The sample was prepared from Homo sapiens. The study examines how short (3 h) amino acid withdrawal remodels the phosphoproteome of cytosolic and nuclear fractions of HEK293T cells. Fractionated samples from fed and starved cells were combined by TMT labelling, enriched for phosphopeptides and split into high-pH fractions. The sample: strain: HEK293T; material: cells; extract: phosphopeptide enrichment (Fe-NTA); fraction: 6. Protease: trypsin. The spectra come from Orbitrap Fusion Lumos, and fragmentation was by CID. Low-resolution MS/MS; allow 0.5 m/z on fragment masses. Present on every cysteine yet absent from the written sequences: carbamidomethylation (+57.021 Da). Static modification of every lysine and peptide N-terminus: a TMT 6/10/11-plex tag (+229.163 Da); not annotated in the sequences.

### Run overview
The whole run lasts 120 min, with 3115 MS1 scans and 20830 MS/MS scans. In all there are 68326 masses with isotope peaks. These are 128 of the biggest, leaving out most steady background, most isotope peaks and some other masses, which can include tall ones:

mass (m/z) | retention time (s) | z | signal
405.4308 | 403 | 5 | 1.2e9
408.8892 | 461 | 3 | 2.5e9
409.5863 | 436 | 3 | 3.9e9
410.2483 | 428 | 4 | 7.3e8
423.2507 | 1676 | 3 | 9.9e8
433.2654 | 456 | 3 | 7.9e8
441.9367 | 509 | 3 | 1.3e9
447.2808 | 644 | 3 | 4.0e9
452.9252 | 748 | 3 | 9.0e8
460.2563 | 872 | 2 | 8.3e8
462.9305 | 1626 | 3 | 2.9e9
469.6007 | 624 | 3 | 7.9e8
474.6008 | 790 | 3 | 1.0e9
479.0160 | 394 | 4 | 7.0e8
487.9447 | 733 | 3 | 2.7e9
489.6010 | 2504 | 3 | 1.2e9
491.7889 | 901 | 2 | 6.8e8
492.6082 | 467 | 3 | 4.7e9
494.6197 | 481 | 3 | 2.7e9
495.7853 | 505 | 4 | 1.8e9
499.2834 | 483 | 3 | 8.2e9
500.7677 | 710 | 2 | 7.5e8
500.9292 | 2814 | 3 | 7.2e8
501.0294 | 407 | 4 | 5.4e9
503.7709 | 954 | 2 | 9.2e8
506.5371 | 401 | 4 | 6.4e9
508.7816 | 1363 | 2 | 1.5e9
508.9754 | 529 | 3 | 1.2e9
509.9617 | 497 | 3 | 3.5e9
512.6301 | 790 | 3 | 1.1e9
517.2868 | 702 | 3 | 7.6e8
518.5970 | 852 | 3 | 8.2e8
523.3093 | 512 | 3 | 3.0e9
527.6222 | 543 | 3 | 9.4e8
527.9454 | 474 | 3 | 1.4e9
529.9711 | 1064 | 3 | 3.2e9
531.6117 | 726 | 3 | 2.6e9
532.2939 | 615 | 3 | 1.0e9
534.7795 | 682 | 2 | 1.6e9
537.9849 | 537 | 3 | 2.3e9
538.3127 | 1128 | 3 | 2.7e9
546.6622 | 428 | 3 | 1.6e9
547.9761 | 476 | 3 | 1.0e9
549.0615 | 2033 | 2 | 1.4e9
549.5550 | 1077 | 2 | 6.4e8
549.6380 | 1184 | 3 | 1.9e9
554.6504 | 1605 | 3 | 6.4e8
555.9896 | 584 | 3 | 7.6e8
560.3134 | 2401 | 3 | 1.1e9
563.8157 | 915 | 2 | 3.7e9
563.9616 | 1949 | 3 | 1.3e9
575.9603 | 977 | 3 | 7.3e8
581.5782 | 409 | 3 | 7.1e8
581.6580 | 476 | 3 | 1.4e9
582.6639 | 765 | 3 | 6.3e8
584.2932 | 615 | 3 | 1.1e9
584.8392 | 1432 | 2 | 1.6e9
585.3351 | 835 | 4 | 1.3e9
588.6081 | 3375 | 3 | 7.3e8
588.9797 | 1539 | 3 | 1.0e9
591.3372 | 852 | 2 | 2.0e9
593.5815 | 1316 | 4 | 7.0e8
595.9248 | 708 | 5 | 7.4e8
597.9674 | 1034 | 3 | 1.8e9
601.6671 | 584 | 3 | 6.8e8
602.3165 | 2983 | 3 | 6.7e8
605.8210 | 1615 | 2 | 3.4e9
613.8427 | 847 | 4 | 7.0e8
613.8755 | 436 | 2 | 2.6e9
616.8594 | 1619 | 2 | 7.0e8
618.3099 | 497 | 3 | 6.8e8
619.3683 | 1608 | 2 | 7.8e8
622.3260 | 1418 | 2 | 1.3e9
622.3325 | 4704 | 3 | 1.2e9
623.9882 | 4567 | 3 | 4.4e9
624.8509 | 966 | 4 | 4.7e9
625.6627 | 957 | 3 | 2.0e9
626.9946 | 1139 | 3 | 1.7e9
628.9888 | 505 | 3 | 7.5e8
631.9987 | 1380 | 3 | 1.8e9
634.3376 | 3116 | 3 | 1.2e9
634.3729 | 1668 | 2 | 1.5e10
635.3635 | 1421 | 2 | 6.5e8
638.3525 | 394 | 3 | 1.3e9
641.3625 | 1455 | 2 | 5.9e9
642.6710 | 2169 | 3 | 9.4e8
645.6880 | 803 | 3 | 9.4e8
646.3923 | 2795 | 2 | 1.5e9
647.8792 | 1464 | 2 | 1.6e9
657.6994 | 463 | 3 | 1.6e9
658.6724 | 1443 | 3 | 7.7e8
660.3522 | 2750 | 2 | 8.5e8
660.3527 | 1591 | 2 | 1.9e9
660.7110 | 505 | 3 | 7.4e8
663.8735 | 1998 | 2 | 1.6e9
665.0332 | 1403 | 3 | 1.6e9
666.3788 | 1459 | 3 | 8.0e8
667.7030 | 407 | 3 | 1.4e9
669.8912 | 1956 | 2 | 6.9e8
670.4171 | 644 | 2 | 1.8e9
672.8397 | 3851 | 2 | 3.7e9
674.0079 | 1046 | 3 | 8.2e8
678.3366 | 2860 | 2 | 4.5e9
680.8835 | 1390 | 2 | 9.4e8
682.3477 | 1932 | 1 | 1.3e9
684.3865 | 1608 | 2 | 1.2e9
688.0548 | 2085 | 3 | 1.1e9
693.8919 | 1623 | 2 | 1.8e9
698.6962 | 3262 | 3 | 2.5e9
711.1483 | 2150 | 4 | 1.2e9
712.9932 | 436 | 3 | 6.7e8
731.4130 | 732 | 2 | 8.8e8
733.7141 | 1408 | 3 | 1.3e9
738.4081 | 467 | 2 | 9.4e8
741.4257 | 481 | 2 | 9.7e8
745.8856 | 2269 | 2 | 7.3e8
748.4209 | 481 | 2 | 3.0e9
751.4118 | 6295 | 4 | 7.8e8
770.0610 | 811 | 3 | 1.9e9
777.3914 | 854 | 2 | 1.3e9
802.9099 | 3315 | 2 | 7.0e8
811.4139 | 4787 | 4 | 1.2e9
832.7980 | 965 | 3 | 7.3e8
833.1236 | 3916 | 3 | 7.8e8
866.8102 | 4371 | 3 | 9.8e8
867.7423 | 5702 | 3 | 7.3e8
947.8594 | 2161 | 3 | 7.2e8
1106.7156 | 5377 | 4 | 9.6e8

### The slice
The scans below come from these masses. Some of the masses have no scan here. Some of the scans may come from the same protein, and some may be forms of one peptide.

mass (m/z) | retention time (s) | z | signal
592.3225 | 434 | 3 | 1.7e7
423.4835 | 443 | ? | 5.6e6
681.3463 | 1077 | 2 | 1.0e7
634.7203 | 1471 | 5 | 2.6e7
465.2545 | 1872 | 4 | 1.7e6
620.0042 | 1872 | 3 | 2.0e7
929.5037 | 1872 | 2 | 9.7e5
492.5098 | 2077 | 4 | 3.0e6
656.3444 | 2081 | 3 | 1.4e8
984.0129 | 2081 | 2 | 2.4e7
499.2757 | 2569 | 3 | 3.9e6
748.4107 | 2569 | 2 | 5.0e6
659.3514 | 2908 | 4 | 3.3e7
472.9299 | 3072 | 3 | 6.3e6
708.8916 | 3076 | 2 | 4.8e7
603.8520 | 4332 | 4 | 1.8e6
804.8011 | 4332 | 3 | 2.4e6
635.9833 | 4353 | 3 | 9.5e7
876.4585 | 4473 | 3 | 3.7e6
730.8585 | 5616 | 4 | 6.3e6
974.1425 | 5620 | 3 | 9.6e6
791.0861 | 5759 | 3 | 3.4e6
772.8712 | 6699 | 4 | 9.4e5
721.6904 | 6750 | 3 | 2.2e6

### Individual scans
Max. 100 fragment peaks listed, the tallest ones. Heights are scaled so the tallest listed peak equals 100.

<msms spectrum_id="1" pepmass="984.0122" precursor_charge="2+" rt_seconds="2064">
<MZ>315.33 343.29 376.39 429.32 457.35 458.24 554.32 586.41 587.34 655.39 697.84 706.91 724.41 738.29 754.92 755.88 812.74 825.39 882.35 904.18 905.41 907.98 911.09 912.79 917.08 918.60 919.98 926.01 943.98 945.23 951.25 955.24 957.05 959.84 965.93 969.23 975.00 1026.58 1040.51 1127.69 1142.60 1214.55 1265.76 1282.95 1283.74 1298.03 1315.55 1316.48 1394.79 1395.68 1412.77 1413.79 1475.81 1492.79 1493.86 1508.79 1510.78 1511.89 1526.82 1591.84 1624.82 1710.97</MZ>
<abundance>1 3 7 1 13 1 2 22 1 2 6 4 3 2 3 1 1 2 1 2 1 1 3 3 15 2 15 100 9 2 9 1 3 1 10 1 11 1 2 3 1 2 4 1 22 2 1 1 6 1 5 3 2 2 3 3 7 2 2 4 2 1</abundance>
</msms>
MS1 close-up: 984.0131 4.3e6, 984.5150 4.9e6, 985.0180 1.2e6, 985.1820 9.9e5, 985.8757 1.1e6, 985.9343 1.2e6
Putative IDs:
#1 INPPSSGGTSSS[Phospho]PIK, 98%
Source protein: POU domain, class 2, transcription factor 1 (POU2F1, P14859)
Marked peaks:
  376.39 y1 +K
  586.41 y3 +PI
  1510.78 y13
  1624.82 y14 +N
  343.29 b1 +I
  457.35 b2 +N
  825.39 b6
  1127.69 b10
  1591.84 b14
  655.39 y4-H3PO4
  1412.77 y13-H3PO4
  1492.79 y13-H2O
  706.91 y13-H3PO4++
  1526.82 y14-H3PO4
  1283.74 b12-H3PO4
  1493.86 b14-H3PO4
  315.33 a1
  429.32 a2
  975.00 parent-H2O++
  458.24 b2 M+1
  587.34 y3 M+1
  1511.89 y13 M+1

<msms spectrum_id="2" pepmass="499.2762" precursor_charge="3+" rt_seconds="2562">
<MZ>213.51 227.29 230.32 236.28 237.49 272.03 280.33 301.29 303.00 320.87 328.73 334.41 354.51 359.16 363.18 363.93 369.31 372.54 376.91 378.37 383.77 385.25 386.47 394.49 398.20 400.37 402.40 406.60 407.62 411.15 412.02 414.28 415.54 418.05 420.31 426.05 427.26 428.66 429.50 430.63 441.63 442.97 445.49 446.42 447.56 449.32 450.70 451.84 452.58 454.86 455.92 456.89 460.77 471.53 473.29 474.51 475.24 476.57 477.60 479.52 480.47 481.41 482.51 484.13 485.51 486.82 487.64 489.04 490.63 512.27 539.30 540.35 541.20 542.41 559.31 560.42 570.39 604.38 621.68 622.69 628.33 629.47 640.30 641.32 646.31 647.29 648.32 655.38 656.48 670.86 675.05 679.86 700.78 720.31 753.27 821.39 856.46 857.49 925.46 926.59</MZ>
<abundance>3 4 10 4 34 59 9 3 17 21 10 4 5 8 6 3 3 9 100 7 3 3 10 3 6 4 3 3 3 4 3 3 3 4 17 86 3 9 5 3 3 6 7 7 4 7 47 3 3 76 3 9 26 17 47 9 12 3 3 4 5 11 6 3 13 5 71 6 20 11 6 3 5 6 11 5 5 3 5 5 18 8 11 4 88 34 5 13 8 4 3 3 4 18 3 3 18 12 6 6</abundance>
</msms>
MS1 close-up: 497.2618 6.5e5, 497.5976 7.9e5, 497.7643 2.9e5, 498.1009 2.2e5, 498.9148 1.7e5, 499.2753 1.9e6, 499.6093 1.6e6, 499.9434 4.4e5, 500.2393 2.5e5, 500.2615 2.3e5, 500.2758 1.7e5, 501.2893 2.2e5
Putative IDs:
#1 ELSSPIS[Phospho]PK, 99%
Source protein: Microtubule-associated protein 1A (MAP1A, P78559)
Marked peaks:
  473.29 y2 +PK
  237.49 y2++
  640.30 y3 +S[Phospho]
  320.87 y3++
  426.05 y5++ +PI
  359.16 b1 +E
  559.31 b3 +LS
  646.31 b4 +S
  372.54 b5++ +P
  856.46 b6 +I
  428.66 b6++
  542.41 y3-H3PO4
  655.38 y4-H3PO4
  628.33 b4-H2O
  925.46 b7-H3PO4
  376.91 y5-H3PO4++ or y4++
  512.27 b7++ or b8-H3PO4++
  629.47 b4-H2O M+1
  641.32 y3 M+1
  647.29 b4 M+1
  857.49 b6 M+1

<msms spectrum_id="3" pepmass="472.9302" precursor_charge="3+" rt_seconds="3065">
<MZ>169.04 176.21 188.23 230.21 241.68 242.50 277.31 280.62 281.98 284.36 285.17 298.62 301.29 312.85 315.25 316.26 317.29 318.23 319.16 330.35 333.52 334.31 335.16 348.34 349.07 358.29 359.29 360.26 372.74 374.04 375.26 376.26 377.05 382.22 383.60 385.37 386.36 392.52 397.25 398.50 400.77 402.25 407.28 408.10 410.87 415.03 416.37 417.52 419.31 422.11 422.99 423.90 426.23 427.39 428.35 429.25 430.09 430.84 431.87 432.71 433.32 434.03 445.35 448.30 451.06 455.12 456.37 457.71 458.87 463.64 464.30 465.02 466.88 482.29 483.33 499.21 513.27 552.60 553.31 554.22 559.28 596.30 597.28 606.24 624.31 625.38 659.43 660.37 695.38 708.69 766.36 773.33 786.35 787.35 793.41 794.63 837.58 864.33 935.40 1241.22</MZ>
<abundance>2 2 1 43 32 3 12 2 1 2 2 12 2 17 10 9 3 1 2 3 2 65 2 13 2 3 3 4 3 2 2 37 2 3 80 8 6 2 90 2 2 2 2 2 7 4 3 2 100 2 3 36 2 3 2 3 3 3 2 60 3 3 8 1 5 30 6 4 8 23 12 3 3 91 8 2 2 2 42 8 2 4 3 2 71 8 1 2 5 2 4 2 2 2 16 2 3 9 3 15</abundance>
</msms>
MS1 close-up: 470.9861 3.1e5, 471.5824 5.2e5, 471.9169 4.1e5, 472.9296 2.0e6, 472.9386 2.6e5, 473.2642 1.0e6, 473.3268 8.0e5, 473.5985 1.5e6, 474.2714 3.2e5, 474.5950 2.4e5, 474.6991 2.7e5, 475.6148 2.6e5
Putative IDs:
#1 SLS[Phospho]PVAAPPLR, 99%
Source protein: Putative RNA-binding protein 15B (RBM15B, Q8NDT2)
Marked peaks:
  385.37 y3 +PLR
  482.29 y4 +P
  241.68 y4++
  553.31 y5 +A
  277.31 y5++
  624.31 y6 +A
  312.85 y6++
  410.87 y8++ +PV
  793.41 b5
  397.25 b5++
  864.33 b6 +A
  432.71 b6++
  935.40 b7 +A
  464.30 y4-H2O
  445.35 y9-H3PO4++
  499.21 b3-H3PO4
  596.30 b4-H3PO4
  298.62 b4-H3PO4++
  695.38 b5-H3PO4
  348.34 b5-H3PO4++
  766.36 b6-H3PO4
  383.60 b6-H3PO4++
  423.90 b6-H2O++
  419.31 b7-H3PO4++
  483.33 y4 M+1
  554.22 y5 M+1
  625.38 y6 M+1

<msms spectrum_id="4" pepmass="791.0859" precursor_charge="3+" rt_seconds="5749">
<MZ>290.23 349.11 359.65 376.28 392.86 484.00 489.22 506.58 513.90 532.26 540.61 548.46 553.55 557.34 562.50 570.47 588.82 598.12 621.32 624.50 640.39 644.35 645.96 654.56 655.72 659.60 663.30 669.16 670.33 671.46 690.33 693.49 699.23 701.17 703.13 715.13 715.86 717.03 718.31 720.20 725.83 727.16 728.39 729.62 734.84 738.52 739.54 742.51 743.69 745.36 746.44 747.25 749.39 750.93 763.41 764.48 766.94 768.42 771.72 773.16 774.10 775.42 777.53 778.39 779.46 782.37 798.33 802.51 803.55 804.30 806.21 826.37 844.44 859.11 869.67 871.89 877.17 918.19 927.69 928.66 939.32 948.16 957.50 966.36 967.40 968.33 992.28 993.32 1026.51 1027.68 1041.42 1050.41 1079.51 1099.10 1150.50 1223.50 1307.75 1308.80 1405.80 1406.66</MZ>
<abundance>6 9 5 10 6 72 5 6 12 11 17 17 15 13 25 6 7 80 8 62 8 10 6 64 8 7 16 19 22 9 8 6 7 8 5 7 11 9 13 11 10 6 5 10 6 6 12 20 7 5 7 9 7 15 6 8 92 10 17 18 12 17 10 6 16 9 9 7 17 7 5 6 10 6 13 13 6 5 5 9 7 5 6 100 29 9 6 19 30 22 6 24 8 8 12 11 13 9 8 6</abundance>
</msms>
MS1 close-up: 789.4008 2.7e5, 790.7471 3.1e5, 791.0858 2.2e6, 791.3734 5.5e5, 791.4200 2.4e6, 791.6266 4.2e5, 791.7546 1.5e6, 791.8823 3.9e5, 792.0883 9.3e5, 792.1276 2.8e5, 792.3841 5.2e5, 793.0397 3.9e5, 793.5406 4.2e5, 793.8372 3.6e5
Putative IDs:
#1 TLLISSLS[Phospho]PALPAEHLEDR, 98%
Source protein: Putative RNA-binding protein 15B (RBM15B, Q8NDT2)
Marked peaks:
  290.23 y2 +DR
  532.26 y4 +LE
  669.16 y5 +H
  798.33 y6 +E
  966.36 y8 +PA
  484.00 y8++
  1079.51 y9 +L
  540.61 y9++
  1150.50 y10 +A
  624.50 y11++ +P
  764.48 y13++ +LS[Phospho]
  557.34 b3 +TLL
  670.33 b4 +I
  844.44 b6 +SS
  957.50 b7 +L
  1405.80 b11
  1041.42 b17++
  1099.10 b18++ +D
  802.51 y15-H3PO4++
  859.11 y16-H3PO4++
  826.37 b6-H2O
  1026.51 b8-H3PO4
  598.12 b10-H3PO4++
  1307.75 b11-H3PO4
  654.56 b11-H3PO4++
  738.52 b13-H3PO4++
  671.46 b4 M+1
  967.40 y8 M+1
  1027.68 b8-H3PO4 M+1
  1308.80 b11-H3PO4 M+1
  1406.66 b11 M+1

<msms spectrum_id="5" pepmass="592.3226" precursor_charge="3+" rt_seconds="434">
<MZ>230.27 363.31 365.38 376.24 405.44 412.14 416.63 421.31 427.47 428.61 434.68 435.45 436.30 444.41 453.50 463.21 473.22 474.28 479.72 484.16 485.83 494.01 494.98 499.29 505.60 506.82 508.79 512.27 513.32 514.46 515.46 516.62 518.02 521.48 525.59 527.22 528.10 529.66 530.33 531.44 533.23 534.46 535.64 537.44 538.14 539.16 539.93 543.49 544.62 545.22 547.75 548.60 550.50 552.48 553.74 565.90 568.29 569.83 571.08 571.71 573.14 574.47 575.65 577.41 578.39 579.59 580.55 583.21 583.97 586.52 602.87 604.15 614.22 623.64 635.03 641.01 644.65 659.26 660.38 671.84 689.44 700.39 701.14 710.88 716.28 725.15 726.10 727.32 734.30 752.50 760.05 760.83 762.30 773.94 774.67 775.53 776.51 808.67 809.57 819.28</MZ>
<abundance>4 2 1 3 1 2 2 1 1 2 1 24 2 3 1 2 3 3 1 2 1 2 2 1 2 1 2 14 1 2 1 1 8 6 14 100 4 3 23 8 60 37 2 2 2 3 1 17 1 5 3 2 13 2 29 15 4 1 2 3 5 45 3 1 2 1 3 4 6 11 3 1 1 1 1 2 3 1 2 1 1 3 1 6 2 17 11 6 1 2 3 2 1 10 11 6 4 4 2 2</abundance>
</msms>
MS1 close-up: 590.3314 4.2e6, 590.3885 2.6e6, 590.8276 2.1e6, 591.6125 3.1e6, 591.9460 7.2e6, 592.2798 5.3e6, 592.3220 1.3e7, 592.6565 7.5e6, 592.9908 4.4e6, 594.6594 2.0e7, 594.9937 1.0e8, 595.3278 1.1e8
Putative IDs:
#1 GKRS[Phospho]PT[Phospho]PGK, 95%
Source protein: Microtubule-associated protein 1A (MAP1A, P78559)
Marked peaks:
  376.24 y1 +K
  530.33 y3 +PG
  533.23 b5++
  700.39 b8++ +T[Phospho]PG
  512.27 y3-H2O
  435.45 b4-H3PO4++
  574.47 b6-H3PO4++
  586.52 parent-H2O+++
  513.32 y3-H2O M+1
  531.44 y3 M+1

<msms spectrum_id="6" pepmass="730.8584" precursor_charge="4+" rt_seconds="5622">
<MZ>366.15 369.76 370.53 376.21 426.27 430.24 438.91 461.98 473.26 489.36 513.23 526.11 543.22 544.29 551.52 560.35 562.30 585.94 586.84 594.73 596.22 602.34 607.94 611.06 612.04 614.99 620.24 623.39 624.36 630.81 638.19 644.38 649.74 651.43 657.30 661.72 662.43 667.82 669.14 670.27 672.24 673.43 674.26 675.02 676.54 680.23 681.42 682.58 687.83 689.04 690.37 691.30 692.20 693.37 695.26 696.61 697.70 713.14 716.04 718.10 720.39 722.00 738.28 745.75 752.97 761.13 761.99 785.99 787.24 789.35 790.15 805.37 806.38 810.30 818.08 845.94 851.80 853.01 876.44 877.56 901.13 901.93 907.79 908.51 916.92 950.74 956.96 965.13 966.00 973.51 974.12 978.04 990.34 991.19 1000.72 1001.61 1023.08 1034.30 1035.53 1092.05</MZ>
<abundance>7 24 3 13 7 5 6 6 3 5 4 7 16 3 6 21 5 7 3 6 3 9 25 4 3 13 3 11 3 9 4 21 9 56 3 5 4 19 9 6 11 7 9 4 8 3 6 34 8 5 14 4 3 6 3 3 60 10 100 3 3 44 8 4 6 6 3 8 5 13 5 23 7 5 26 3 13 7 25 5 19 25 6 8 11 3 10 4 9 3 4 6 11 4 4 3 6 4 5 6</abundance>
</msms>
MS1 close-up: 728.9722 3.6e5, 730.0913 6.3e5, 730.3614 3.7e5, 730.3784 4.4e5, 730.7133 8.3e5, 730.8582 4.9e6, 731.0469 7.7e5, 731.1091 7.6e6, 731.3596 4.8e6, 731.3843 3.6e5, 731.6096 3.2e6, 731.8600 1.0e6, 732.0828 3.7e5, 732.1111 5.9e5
Putative IDs:
#1 LSIFDANES[Phospho]GFESYEALPQHK, 99%
Source protein: DNA (cytosine-5)-methyltransferase 1 (DNMT1, P26358)
Marked peaks:
  376.21 y1 +K
  513.23 y2 +H
  369.76 y4++ +PQ
  607.94 y8++
  651.43 y9++ +S
  716.04 y10++ +E
  789.35 y11++ +F
  818.08 y12++ +G
  966.00 y14++ +ES[Phospho]
  682.58 y15+++ +N
  430.24 b2 +LS
  543.22 b3 +I
  690.37 b4 +F
  805.37 b5 +D
  876.44 b6 +A
  672.24 b10++
  720.39 y4-H2O
  916.92 y14-H3PO4++
  956.96 y14-H2O++
  623.39 b10-H3PO4++ or y3-H2O
  738.28 y4 or y17-H2O+++
  544.29 b3 M+1
  691.30 b4 M+1
  806.38 b5 M+1
  877.56 b6 M+1

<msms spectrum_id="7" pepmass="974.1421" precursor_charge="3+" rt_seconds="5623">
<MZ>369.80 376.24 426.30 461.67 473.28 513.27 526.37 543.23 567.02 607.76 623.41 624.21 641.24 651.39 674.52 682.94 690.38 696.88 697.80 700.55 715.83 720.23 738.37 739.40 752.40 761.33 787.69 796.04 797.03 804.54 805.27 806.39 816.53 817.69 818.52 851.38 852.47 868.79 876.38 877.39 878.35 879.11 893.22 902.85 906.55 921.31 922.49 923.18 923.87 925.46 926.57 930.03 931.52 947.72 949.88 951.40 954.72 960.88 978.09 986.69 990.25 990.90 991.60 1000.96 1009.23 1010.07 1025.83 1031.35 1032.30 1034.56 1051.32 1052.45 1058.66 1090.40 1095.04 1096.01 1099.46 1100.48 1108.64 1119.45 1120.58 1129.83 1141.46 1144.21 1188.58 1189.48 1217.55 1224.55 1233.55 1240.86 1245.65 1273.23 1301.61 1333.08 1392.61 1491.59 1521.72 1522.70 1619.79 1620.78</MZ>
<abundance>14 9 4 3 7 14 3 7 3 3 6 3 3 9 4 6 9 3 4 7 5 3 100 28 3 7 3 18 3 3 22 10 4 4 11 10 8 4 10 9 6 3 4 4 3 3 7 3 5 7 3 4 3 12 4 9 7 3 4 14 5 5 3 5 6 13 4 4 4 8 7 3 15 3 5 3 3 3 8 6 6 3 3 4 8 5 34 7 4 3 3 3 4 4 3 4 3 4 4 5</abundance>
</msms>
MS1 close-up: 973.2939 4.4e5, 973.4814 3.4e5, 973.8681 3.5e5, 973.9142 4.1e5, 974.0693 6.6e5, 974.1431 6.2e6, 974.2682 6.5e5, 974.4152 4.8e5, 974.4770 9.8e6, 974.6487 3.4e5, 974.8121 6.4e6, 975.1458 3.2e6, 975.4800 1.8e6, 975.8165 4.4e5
Same neutral mass as scan 6, at another charge and at about the same time. Recurring here: that scan's b3, b4, b6, y1, y2, y4++, y9++ and y10++.
Putative IDs:
#1 LSIFDANES[Phospho]GFESYEALPQHK, 99%
Source protein: DNA (cytosine-5)-methyltransferase 1 (DNMT1, P26358)
Marked peaks:
  376.24 y1 +K
  513.27 y2 +H
  641.24 y3 +Q
  738.37 y4 +P
  369.80 y4++
  851.38 y5 +L
  922.49 y6 +A
  1301.61 y9 +SYE
  651.39 y9++
  715.83 y10++ +E
  1058.66 y16++
  543.23 b3 +LSI
  690.38 b4 +F
  876.38 b6 +DA
  1119.45 b8 +NE
  1619.79 b12
  1034.56 y7-NH3
  1188.58 b9-H3PO4
  1245.65 b10-H3PO4
  1392.61 b11-H3PO4
  696.88 b11-H3PO4++
  1521.72 b12-H3PO4
  761.33 b12-H3PO4++
  951.40 b15-H3PO4++
  986.69 b16-H3PO4++
  805.27 b5 or b13-H3PO4++
  739.40 y4 M+1
  1522.70 b12-H3PO4 M+1

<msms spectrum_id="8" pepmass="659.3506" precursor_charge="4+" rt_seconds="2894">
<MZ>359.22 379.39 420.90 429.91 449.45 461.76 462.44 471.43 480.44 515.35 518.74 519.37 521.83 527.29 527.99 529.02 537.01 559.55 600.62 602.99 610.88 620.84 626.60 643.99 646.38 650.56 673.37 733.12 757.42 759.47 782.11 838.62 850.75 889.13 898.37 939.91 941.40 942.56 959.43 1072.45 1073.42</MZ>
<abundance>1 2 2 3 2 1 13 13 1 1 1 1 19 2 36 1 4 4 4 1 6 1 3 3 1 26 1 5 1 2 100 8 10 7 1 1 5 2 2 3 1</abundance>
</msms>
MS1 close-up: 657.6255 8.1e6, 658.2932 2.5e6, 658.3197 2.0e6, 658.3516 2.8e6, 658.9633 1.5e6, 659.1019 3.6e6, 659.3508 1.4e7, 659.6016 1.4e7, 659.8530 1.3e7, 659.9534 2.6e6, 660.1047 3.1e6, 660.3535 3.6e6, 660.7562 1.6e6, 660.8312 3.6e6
Putative IDs:
#1 DGLNQTTIPVS[Phospho]PPSTTKPSR, 70%
#2 DGLNQTTIPVSPPSTT[Phospho]KPSR, 5%
#3 DGLNQTTIPVSPPS[Phospho]TTKPSR, 5%
Same sequence; the site is what is uncertain.
Source protein: La-related protein 4 (LARP4, Q71RC2), if the peptide is right
Marked peaks (best match):
  600.62 y9++
  782.11 y12++ +PVS[Phospho]
  521.83 y12+++
  838.62 y13++ +I
  559.55 y13+++
  889.13 y14++ +T
  959.43 b7
  1072.45 b8 +I
  733.12 y12-H3PO4++
  941.40 b7-H2O
  471.43 b7-H2O++
  527.99 b8-H2O++
  850.75 b14-NH3++
  942.56 b7-H2O M+1
  1073.42 b8 M+1

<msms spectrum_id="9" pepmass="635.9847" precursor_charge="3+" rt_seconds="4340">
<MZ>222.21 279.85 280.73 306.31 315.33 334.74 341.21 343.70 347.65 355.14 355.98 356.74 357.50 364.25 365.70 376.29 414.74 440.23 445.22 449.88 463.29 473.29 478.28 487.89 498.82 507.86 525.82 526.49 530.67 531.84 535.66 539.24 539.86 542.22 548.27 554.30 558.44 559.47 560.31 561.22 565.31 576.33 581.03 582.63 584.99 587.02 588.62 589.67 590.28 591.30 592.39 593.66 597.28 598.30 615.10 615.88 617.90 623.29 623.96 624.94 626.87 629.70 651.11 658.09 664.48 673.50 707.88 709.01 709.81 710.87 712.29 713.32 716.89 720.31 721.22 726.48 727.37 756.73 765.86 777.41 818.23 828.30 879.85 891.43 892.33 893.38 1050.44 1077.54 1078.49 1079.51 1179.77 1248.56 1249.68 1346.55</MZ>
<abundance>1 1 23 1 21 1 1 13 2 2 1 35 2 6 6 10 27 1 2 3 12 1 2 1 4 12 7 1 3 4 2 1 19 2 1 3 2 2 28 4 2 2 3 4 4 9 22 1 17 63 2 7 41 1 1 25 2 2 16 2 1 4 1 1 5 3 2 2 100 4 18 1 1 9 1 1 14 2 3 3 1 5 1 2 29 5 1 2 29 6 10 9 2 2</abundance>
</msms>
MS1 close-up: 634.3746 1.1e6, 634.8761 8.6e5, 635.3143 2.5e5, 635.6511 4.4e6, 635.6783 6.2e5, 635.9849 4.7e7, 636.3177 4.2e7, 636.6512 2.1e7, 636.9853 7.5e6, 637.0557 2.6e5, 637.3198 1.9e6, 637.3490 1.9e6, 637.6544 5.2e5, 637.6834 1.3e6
Putative IDs:
#1 TFLEGDWTS[Phospho]PSK, 99%
Source protein: Putative RNA-binding protein 15B (RBM15B, Q8NDT2)
Marked peaks:
  376.29 y1 +K
  463.29 y2 +S
  560.31 y3 +P
  280.73 y3++
  727.37 y4 +S[Phospho]
  364.25 y4++
  828.30 y5 +T
  414.74 y5++
  507.86 y6++ +W
  565.31 y7++ +D
  593.66 y8++ +G
  591.30 b3 +TFL
  720.31 b4 +E
  777.41 b5 +G
  892.33 b6 +D
  1078.49 b7 +W
  539.86 b7++
  1179.77 b8 +T
  590.28 b8++
  1346.55 b9 +S[Phospho]
  765.86 b11++ +PS
  315.33 y4-H3PO4++
  365.70 y5-H3PO4++
  498.82 y6-H2O++
  1248.56 b9-H3PO4
  673.50 b10-H3PO4++
  561.22 y3 M+1
  592.39 b3 M+1
  721.22 b4 M+1
  893.38 b6 M+1
  1079.51 b7 M+1
  1249.68 b9-H3PO4 M+1

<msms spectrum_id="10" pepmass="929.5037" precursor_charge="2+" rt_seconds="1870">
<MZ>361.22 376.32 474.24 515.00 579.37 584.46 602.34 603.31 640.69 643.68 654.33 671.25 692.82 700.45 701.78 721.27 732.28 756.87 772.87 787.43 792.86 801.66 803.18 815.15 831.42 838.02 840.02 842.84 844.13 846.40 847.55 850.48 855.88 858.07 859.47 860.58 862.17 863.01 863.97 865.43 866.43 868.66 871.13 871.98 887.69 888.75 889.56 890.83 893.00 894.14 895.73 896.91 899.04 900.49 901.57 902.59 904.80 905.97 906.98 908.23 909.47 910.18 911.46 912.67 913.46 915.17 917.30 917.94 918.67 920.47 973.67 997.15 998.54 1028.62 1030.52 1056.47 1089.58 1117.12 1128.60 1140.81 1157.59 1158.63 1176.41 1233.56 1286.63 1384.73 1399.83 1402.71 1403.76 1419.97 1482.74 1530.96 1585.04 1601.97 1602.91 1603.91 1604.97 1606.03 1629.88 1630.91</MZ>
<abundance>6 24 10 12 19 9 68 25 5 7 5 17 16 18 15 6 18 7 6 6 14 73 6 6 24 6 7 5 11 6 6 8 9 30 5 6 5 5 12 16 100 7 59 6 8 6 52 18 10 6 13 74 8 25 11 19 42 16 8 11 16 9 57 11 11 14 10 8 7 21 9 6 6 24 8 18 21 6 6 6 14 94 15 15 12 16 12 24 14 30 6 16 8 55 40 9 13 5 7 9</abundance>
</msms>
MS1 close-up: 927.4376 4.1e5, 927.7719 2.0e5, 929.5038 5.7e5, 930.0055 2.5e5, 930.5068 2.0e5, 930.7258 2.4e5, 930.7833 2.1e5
Putative IDs:
#1 MLEEKS[Phospho]PEK, 99%
Source protein: Microtubule-associated protein 1A (MAP1A, P78559)
Marked peaks:
  376.32 y1 +K
  602.34 y3 +PE
  361.22 b1 +M
  474.24 b2 +L
  603.31 b3 +E
  732.28 b4 +E
  1089.58 b5 +K
  1482.74 b8 +S[Phospho]PE
  1028.62 y5-H3PO4
  515.00 y5-H3PO4++
  1157.59 y6-H3PO4
  579.37 y6-H3PO4++
  1286.63 y7-H3PO4
  1399.83 y8-H3PO4
  700.45 y8-H3PO4++
  1158.63 b6-H3PO4
  692.82 y7++ or b8-H3PO4++
  1384.73 y7 or b8-H3PO4
  920.47 parent-H2O++

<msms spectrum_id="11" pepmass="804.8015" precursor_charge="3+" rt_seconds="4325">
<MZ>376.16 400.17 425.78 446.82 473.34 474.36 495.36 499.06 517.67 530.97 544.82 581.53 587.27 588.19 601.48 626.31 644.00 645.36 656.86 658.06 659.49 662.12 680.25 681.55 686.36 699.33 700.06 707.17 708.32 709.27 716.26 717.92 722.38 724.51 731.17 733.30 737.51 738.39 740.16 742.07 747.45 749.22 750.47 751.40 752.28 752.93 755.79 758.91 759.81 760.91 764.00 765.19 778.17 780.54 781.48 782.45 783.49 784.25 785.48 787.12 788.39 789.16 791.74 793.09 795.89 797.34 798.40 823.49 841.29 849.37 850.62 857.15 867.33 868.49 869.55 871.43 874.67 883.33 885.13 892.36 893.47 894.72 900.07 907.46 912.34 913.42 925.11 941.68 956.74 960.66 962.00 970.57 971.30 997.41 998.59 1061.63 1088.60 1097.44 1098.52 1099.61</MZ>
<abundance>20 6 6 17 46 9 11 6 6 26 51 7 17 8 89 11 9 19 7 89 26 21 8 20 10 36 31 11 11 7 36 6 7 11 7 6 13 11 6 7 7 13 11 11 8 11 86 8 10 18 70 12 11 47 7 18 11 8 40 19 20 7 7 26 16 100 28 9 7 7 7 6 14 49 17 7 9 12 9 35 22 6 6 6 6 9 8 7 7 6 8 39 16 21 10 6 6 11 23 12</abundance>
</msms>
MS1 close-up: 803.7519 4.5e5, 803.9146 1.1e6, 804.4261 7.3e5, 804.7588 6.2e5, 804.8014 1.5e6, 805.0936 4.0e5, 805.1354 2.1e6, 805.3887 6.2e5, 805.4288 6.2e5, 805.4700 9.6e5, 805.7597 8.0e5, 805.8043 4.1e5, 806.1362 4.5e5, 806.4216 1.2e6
Putative IDs:
#1 VAPEEHPVLLTEAPLNPK, 99%
Source protein: Actin, cytoplasmic 2 (ACTG1, P63261) (or a close relative)
Marked peaks:
  376.16 y1 +K
  473.34 y2 +P
  587.27 y3 +N
  797.34 y5 +PL
  868.49 y6 +A
  997.41 y7 +E
  1098.52 y8 +T
  760.91 y12++
  400.17 b2 +VA
  626.31 b4 +PE
  892.36 b6 +EH
  446.82 b6++
  495.36 b7++ +P
  1088.60 b8 +V
  544.82 b8++
  601.48 b9++ +L
  658.06 b10++ +L
  708.32 b11++ +T
  913.42 b15++
  970.57 b16++ +N
  699.33 b11-H2O++
  764.00 b12-H2O++
  474.36 y2 M+1
  588.19 y3 M+1
  798.40 y5 M+1
  869.55 y6 M+1
  893.47 b6 M+1
  998.59 y7 M+1
  1099.61 y8 M+1

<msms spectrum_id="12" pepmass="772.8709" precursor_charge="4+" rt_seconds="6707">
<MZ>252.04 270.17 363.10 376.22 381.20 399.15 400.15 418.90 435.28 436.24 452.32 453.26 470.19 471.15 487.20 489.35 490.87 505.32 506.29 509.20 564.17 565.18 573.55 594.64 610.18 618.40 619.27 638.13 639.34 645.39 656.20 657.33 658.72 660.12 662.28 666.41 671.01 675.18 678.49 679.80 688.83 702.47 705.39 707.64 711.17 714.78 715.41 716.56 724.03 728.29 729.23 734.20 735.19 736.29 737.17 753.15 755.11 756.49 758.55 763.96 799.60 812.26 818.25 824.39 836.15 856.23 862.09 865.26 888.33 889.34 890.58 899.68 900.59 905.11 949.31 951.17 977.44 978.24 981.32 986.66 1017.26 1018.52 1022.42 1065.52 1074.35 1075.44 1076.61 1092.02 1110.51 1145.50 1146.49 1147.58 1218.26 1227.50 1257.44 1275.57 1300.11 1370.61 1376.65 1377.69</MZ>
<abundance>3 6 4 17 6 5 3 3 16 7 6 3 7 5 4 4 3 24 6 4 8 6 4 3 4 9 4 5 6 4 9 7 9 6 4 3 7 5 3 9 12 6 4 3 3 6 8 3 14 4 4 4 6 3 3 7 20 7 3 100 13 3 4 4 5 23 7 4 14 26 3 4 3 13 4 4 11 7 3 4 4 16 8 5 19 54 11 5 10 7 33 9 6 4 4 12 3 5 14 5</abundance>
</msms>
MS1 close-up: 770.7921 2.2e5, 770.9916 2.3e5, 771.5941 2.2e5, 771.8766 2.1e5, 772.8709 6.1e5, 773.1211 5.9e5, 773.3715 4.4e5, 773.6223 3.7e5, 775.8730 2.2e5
Putative IDs:
#1 LCYVALDFEQEMATAASSS[Phospho]SLEK, 40%
#2 LCYVALDFEQEMATAASS[Phospho]SSLEK, 25%
#3 LCYVALDFEQEMATAASSSS[Phospho]LEK, 10%
#4 LCYVALDFEQEMATAAS[Phospho]SSSLEK, 5%
Same sequence; the site is what is uncertain.
Source protein: Actin, cytoplasmic 2 (ACTG1, P63261) (or a close relative)
Marked peaks (best match):
  376.22 y1 +K
  505.32 y2 +E
  618.40 y3 +L
  705.39 y4 +S
  666.41 b3 +LCY
  799.60 b11++
  1022.42 b16++
  977.44 b15-H2O++
  506.29 y2 M+1
  619.27 y3 M+1

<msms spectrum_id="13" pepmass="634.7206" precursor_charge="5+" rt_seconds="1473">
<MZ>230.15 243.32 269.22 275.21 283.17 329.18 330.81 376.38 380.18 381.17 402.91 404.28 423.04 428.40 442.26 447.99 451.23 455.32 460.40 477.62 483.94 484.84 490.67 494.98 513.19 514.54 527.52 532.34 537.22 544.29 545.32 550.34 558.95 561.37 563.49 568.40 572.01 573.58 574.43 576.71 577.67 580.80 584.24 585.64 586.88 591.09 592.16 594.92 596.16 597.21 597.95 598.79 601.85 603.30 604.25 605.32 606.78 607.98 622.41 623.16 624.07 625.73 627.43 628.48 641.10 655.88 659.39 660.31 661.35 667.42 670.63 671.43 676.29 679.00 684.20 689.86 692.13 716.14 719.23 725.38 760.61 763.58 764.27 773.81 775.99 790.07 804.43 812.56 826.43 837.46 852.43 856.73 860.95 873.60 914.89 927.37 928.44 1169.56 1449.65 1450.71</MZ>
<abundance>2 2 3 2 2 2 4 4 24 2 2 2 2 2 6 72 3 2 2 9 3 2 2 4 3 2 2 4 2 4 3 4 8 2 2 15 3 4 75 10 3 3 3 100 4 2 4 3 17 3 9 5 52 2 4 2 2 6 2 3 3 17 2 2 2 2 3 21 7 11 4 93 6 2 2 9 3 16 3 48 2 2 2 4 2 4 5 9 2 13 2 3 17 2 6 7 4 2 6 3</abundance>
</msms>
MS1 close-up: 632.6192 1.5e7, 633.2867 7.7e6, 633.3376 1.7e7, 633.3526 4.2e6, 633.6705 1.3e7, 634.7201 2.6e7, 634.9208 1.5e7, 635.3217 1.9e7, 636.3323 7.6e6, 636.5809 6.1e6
Putative IDs:
#1 SSQQPST[Phospho]PQQAPPGQPQQGTFVAHK, 65%
#2 SSQQPS[Phospho]TPQQAPPGQPQQGTFVAHK, 30%
Same sequence; the site is what is uncertain.
Source protein: Zinc finger CCCH domain-containing protein 18 (ZC3H18, Q86VM9)
Marked peaks (best match):
  584.24 y3 +AHK
  671.43 y10++
  860.95 y14++
  574.43 y14+++
  597.95 y15+++ +A
  716.14 y18+++ +PQQ
  837.46 y21+++ +PST[Phospho]
  404.28 b2 +SS
  532.34 b3 +Q
  660.31 b4 +Q
  625.73 b9++
  689.86 b10++ +Q
  1449.65 b11 +A
  568.40 y14-H2O+++
  927.37 b7-H3PO4
  576.71 b9-H3PO4++
  812.56 y13++ or y5-H2O
  661.35 b4 M+1
  928.44 b7-H3PO4 M+1
  1450.71 b11 M+1

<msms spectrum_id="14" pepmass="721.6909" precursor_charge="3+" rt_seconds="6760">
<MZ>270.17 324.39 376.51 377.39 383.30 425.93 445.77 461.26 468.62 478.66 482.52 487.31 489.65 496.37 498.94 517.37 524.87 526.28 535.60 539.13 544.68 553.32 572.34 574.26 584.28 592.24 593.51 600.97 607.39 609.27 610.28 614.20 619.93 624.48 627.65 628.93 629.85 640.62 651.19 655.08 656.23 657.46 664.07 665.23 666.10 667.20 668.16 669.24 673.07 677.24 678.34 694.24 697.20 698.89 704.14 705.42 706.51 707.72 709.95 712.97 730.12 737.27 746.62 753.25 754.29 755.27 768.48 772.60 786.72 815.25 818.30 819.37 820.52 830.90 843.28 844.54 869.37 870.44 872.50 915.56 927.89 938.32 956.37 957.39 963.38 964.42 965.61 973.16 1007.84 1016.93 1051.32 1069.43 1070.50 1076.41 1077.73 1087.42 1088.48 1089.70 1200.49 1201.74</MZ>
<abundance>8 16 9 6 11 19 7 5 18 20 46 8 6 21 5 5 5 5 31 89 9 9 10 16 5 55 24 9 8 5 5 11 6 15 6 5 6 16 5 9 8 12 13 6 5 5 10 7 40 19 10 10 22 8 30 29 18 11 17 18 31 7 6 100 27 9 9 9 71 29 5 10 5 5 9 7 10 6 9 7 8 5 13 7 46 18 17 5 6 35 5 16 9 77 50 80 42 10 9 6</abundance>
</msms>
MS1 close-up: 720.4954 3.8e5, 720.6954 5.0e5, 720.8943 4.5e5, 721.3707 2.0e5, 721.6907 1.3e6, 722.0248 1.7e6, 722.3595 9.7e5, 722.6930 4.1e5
Putative IDs:
#1 MGS[Phospho]PAPLLPGDLLGGGSDSI, 99%
Source protein: Trinucleotide repeat-containing gene 6B protein (TNRC6B, Q9UPQ9)
Marked peaks:
  592.24 y7
  705.42 y8 +L
  818.30 y9 +L
  1087.42 y12 +PGD
  1200.49 y13 +L
  753.25 b5
  963.38 b7 +PL
  1076.41 b8 +L
  673.07 b11++ +PGD
  730.12 b12++ +L
  786.72 b13++ +L
  815.25 b14++ +G
  843.28 b15++ +G
  973.16 b18++ +GSD
  1016.93 b19++ +S
  574.26 y7-H2O
  487.31 b3-H3PO4
  584.28 b4-H3PO4
  624.48 b11-H3PO4++
  754.29 b5 M+1
  964.42 b7 M+1
  1088.48 y12 M+1

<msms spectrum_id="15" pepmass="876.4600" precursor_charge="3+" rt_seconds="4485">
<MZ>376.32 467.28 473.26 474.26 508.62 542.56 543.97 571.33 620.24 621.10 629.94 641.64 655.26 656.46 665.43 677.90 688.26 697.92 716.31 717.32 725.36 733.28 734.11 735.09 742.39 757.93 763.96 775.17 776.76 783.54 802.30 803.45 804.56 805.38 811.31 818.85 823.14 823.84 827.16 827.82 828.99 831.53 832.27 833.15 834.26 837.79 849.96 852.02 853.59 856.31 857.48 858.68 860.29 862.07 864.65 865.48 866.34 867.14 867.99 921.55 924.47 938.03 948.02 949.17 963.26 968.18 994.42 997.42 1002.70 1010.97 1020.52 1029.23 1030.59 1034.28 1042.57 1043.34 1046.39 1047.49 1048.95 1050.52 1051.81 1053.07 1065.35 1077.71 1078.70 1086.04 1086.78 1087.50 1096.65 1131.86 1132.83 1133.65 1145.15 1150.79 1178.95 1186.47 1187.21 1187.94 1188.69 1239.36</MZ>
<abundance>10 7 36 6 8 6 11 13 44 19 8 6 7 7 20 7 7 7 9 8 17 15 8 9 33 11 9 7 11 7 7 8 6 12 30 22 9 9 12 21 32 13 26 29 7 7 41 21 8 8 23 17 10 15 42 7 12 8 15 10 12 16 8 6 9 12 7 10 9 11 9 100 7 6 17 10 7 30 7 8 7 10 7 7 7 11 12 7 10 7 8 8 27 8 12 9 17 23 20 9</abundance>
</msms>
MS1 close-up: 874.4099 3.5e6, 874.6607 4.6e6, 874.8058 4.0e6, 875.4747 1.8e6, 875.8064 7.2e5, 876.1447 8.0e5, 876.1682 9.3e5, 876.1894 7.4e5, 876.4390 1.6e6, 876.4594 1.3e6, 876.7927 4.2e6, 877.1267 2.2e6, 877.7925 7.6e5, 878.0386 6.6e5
Putative IDs: no reliable match

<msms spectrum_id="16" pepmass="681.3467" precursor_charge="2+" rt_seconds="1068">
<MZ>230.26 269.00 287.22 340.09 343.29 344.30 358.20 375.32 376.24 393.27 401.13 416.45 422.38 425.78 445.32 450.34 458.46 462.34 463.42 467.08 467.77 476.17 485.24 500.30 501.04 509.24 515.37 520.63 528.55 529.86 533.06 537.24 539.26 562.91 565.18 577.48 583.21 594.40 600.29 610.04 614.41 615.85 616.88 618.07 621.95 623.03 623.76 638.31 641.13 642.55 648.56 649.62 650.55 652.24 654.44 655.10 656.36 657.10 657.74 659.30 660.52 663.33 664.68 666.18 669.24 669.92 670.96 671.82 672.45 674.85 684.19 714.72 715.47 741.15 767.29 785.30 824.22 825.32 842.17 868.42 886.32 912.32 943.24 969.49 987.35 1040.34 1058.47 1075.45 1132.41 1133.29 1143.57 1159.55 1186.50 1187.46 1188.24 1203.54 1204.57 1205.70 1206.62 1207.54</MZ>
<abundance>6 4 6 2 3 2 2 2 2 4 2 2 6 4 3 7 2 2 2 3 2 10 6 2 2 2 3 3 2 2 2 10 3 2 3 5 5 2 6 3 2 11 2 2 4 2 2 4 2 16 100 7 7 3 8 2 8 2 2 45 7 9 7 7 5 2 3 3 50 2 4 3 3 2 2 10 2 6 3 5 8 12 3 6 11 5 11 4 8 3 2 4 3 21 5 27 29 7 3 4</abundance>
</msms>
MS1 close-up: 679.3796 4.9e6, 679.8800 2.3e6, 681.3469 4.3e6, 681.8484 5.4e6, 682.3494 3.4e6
Putative IDs:
#1 GYSFTTTAER, 99%
Source protein: Actin, cytoplasmic 2 (ACTG1, P63261) (or a close relative)
Marked peaks:
  476.17 y4
  825.32 y7 +FTT
  912.32 y8 +S
  1075.45 y9 +Y
  537.24 b3 +GYS
  684.19 b4 +F
  785.30 b5 +T
  886.32 b6 +T
  987.35 b7 +T
  1058.47 b8 +A
  1187.46 b9 +E
  666.18 b4-H2O
  767.29 b5-H2O
  868.42 b6-H2O
  969.49 b7-H2O
  1040.34 b8-H2O
  509.24 a3
  656.36 a4
  672.45 parent-H2O++

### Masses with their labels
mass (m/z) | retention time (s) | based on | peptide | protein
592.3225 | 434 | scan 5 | GKRS[Phospho]PT[Phospho]PGK | MAP1A
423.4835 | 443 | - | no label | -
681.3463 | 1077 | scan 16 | GYSFTTTAER | ACTG1 (or a close relative)
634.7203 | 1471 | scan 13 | SSQQPST[Phospho]PQQAPPGQPQQGTFVAHK (site uncertain) | ZC3H18
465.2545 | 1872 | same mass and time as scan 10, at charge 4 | MLEEKS[Phospho]PEK | MAP1A
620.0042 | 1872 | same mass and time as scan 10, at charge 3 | MLEEKS[Phospho]PEK | MAP1A
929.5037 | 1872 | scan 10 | MLEEKS[Phospho]PEK | MAP1A
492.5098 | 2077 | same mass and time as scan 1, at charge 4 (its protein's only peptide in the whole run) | INPPSSGGTSSS[Phospho]PIK | POU2F1 (rests on one peptide)
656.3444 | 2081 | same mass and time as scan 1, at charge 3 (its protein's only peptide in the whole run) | INPPSSGGTSSS[Phospho]PIK | POU2F1 (rests on one peptide)
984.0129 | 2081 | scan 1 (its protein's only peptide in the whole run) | INPPSSGGTSSS[Phospho]PIK | POU2F1 (rests on one peptide)
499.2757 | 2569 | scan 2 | ELSSPIS[Phospho]PK | MAP1A
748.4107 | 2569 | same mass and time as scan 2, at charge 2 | ELSSPIS[Phospho]PK | MAP1A
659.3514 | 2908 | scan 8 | DGLNQTTIPVS[Phospho]PPSTTKPSR (uncertain) | LARP4, if the peptide is right
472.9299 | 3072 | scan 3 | SLS[Phospho]PVAAPPLR | RBM15B
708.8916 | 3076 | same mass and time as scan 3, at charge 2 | SLS[Phospho]PVAAPPLR | RBM15B
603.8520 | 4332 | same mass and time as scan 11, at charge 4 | VAPEEHPVLLTEAPLNPK | ACTG1 (or a close relative)
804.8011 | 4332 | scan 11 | VAPEEHPVLLTEAPLNPK | ACTG1 (or a close relative)
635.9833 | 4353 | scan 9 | TFLEGDWTS[Phospho]PSK | RBM15B
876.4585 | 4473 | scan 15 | no label | -
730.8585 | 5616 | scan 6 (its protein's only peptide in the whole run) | LSIFDANES[Phospho]GFESYEALPQHK | DNMT1 (rests on one peptide)
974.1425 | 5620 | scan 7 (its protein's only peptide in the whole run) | LSIFDANES[Phospho]GFESYEALPQHK | DNMT1 (rests on one peptide)
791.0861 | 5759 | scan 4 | TLLISSLS[Phospho]PALPAEHLEDR | RBM15B
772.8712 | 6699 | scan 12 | LCYVALDFEQEMATAASSS[Phospho]SLEK (site uncertain) | ACTG1 (or a close relative)
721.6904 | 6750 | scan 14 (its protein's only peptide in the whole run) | MGS[Phospho]PAPLLPGDLLGGGSDSI | TNRC6B (rests on one peptide)

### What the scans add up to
- Scans 2, 5 and 10: 3 peptides of Microtubule-associated protein 1A (MAP1A, P78559). These scans cover residues 1595-1603, 2016-2024 and 2626-2634 of its 2803 residues.
- Scans 3, 4 and 9: 3 peptides of Putative RNA-binding protein 15B (RBM15B, Q8NDT2). These scans cover residues 140-158, 265-275 and 544-555 of its 890 residues.
- Scans 11, 12 and 16: 3 peptides of Actin, cytoplasmic 2 (ACTG1, P63261). These scans cover residues 96-113, 197-206 and 216-238 of its 375 residues. Each could also come from a close relative.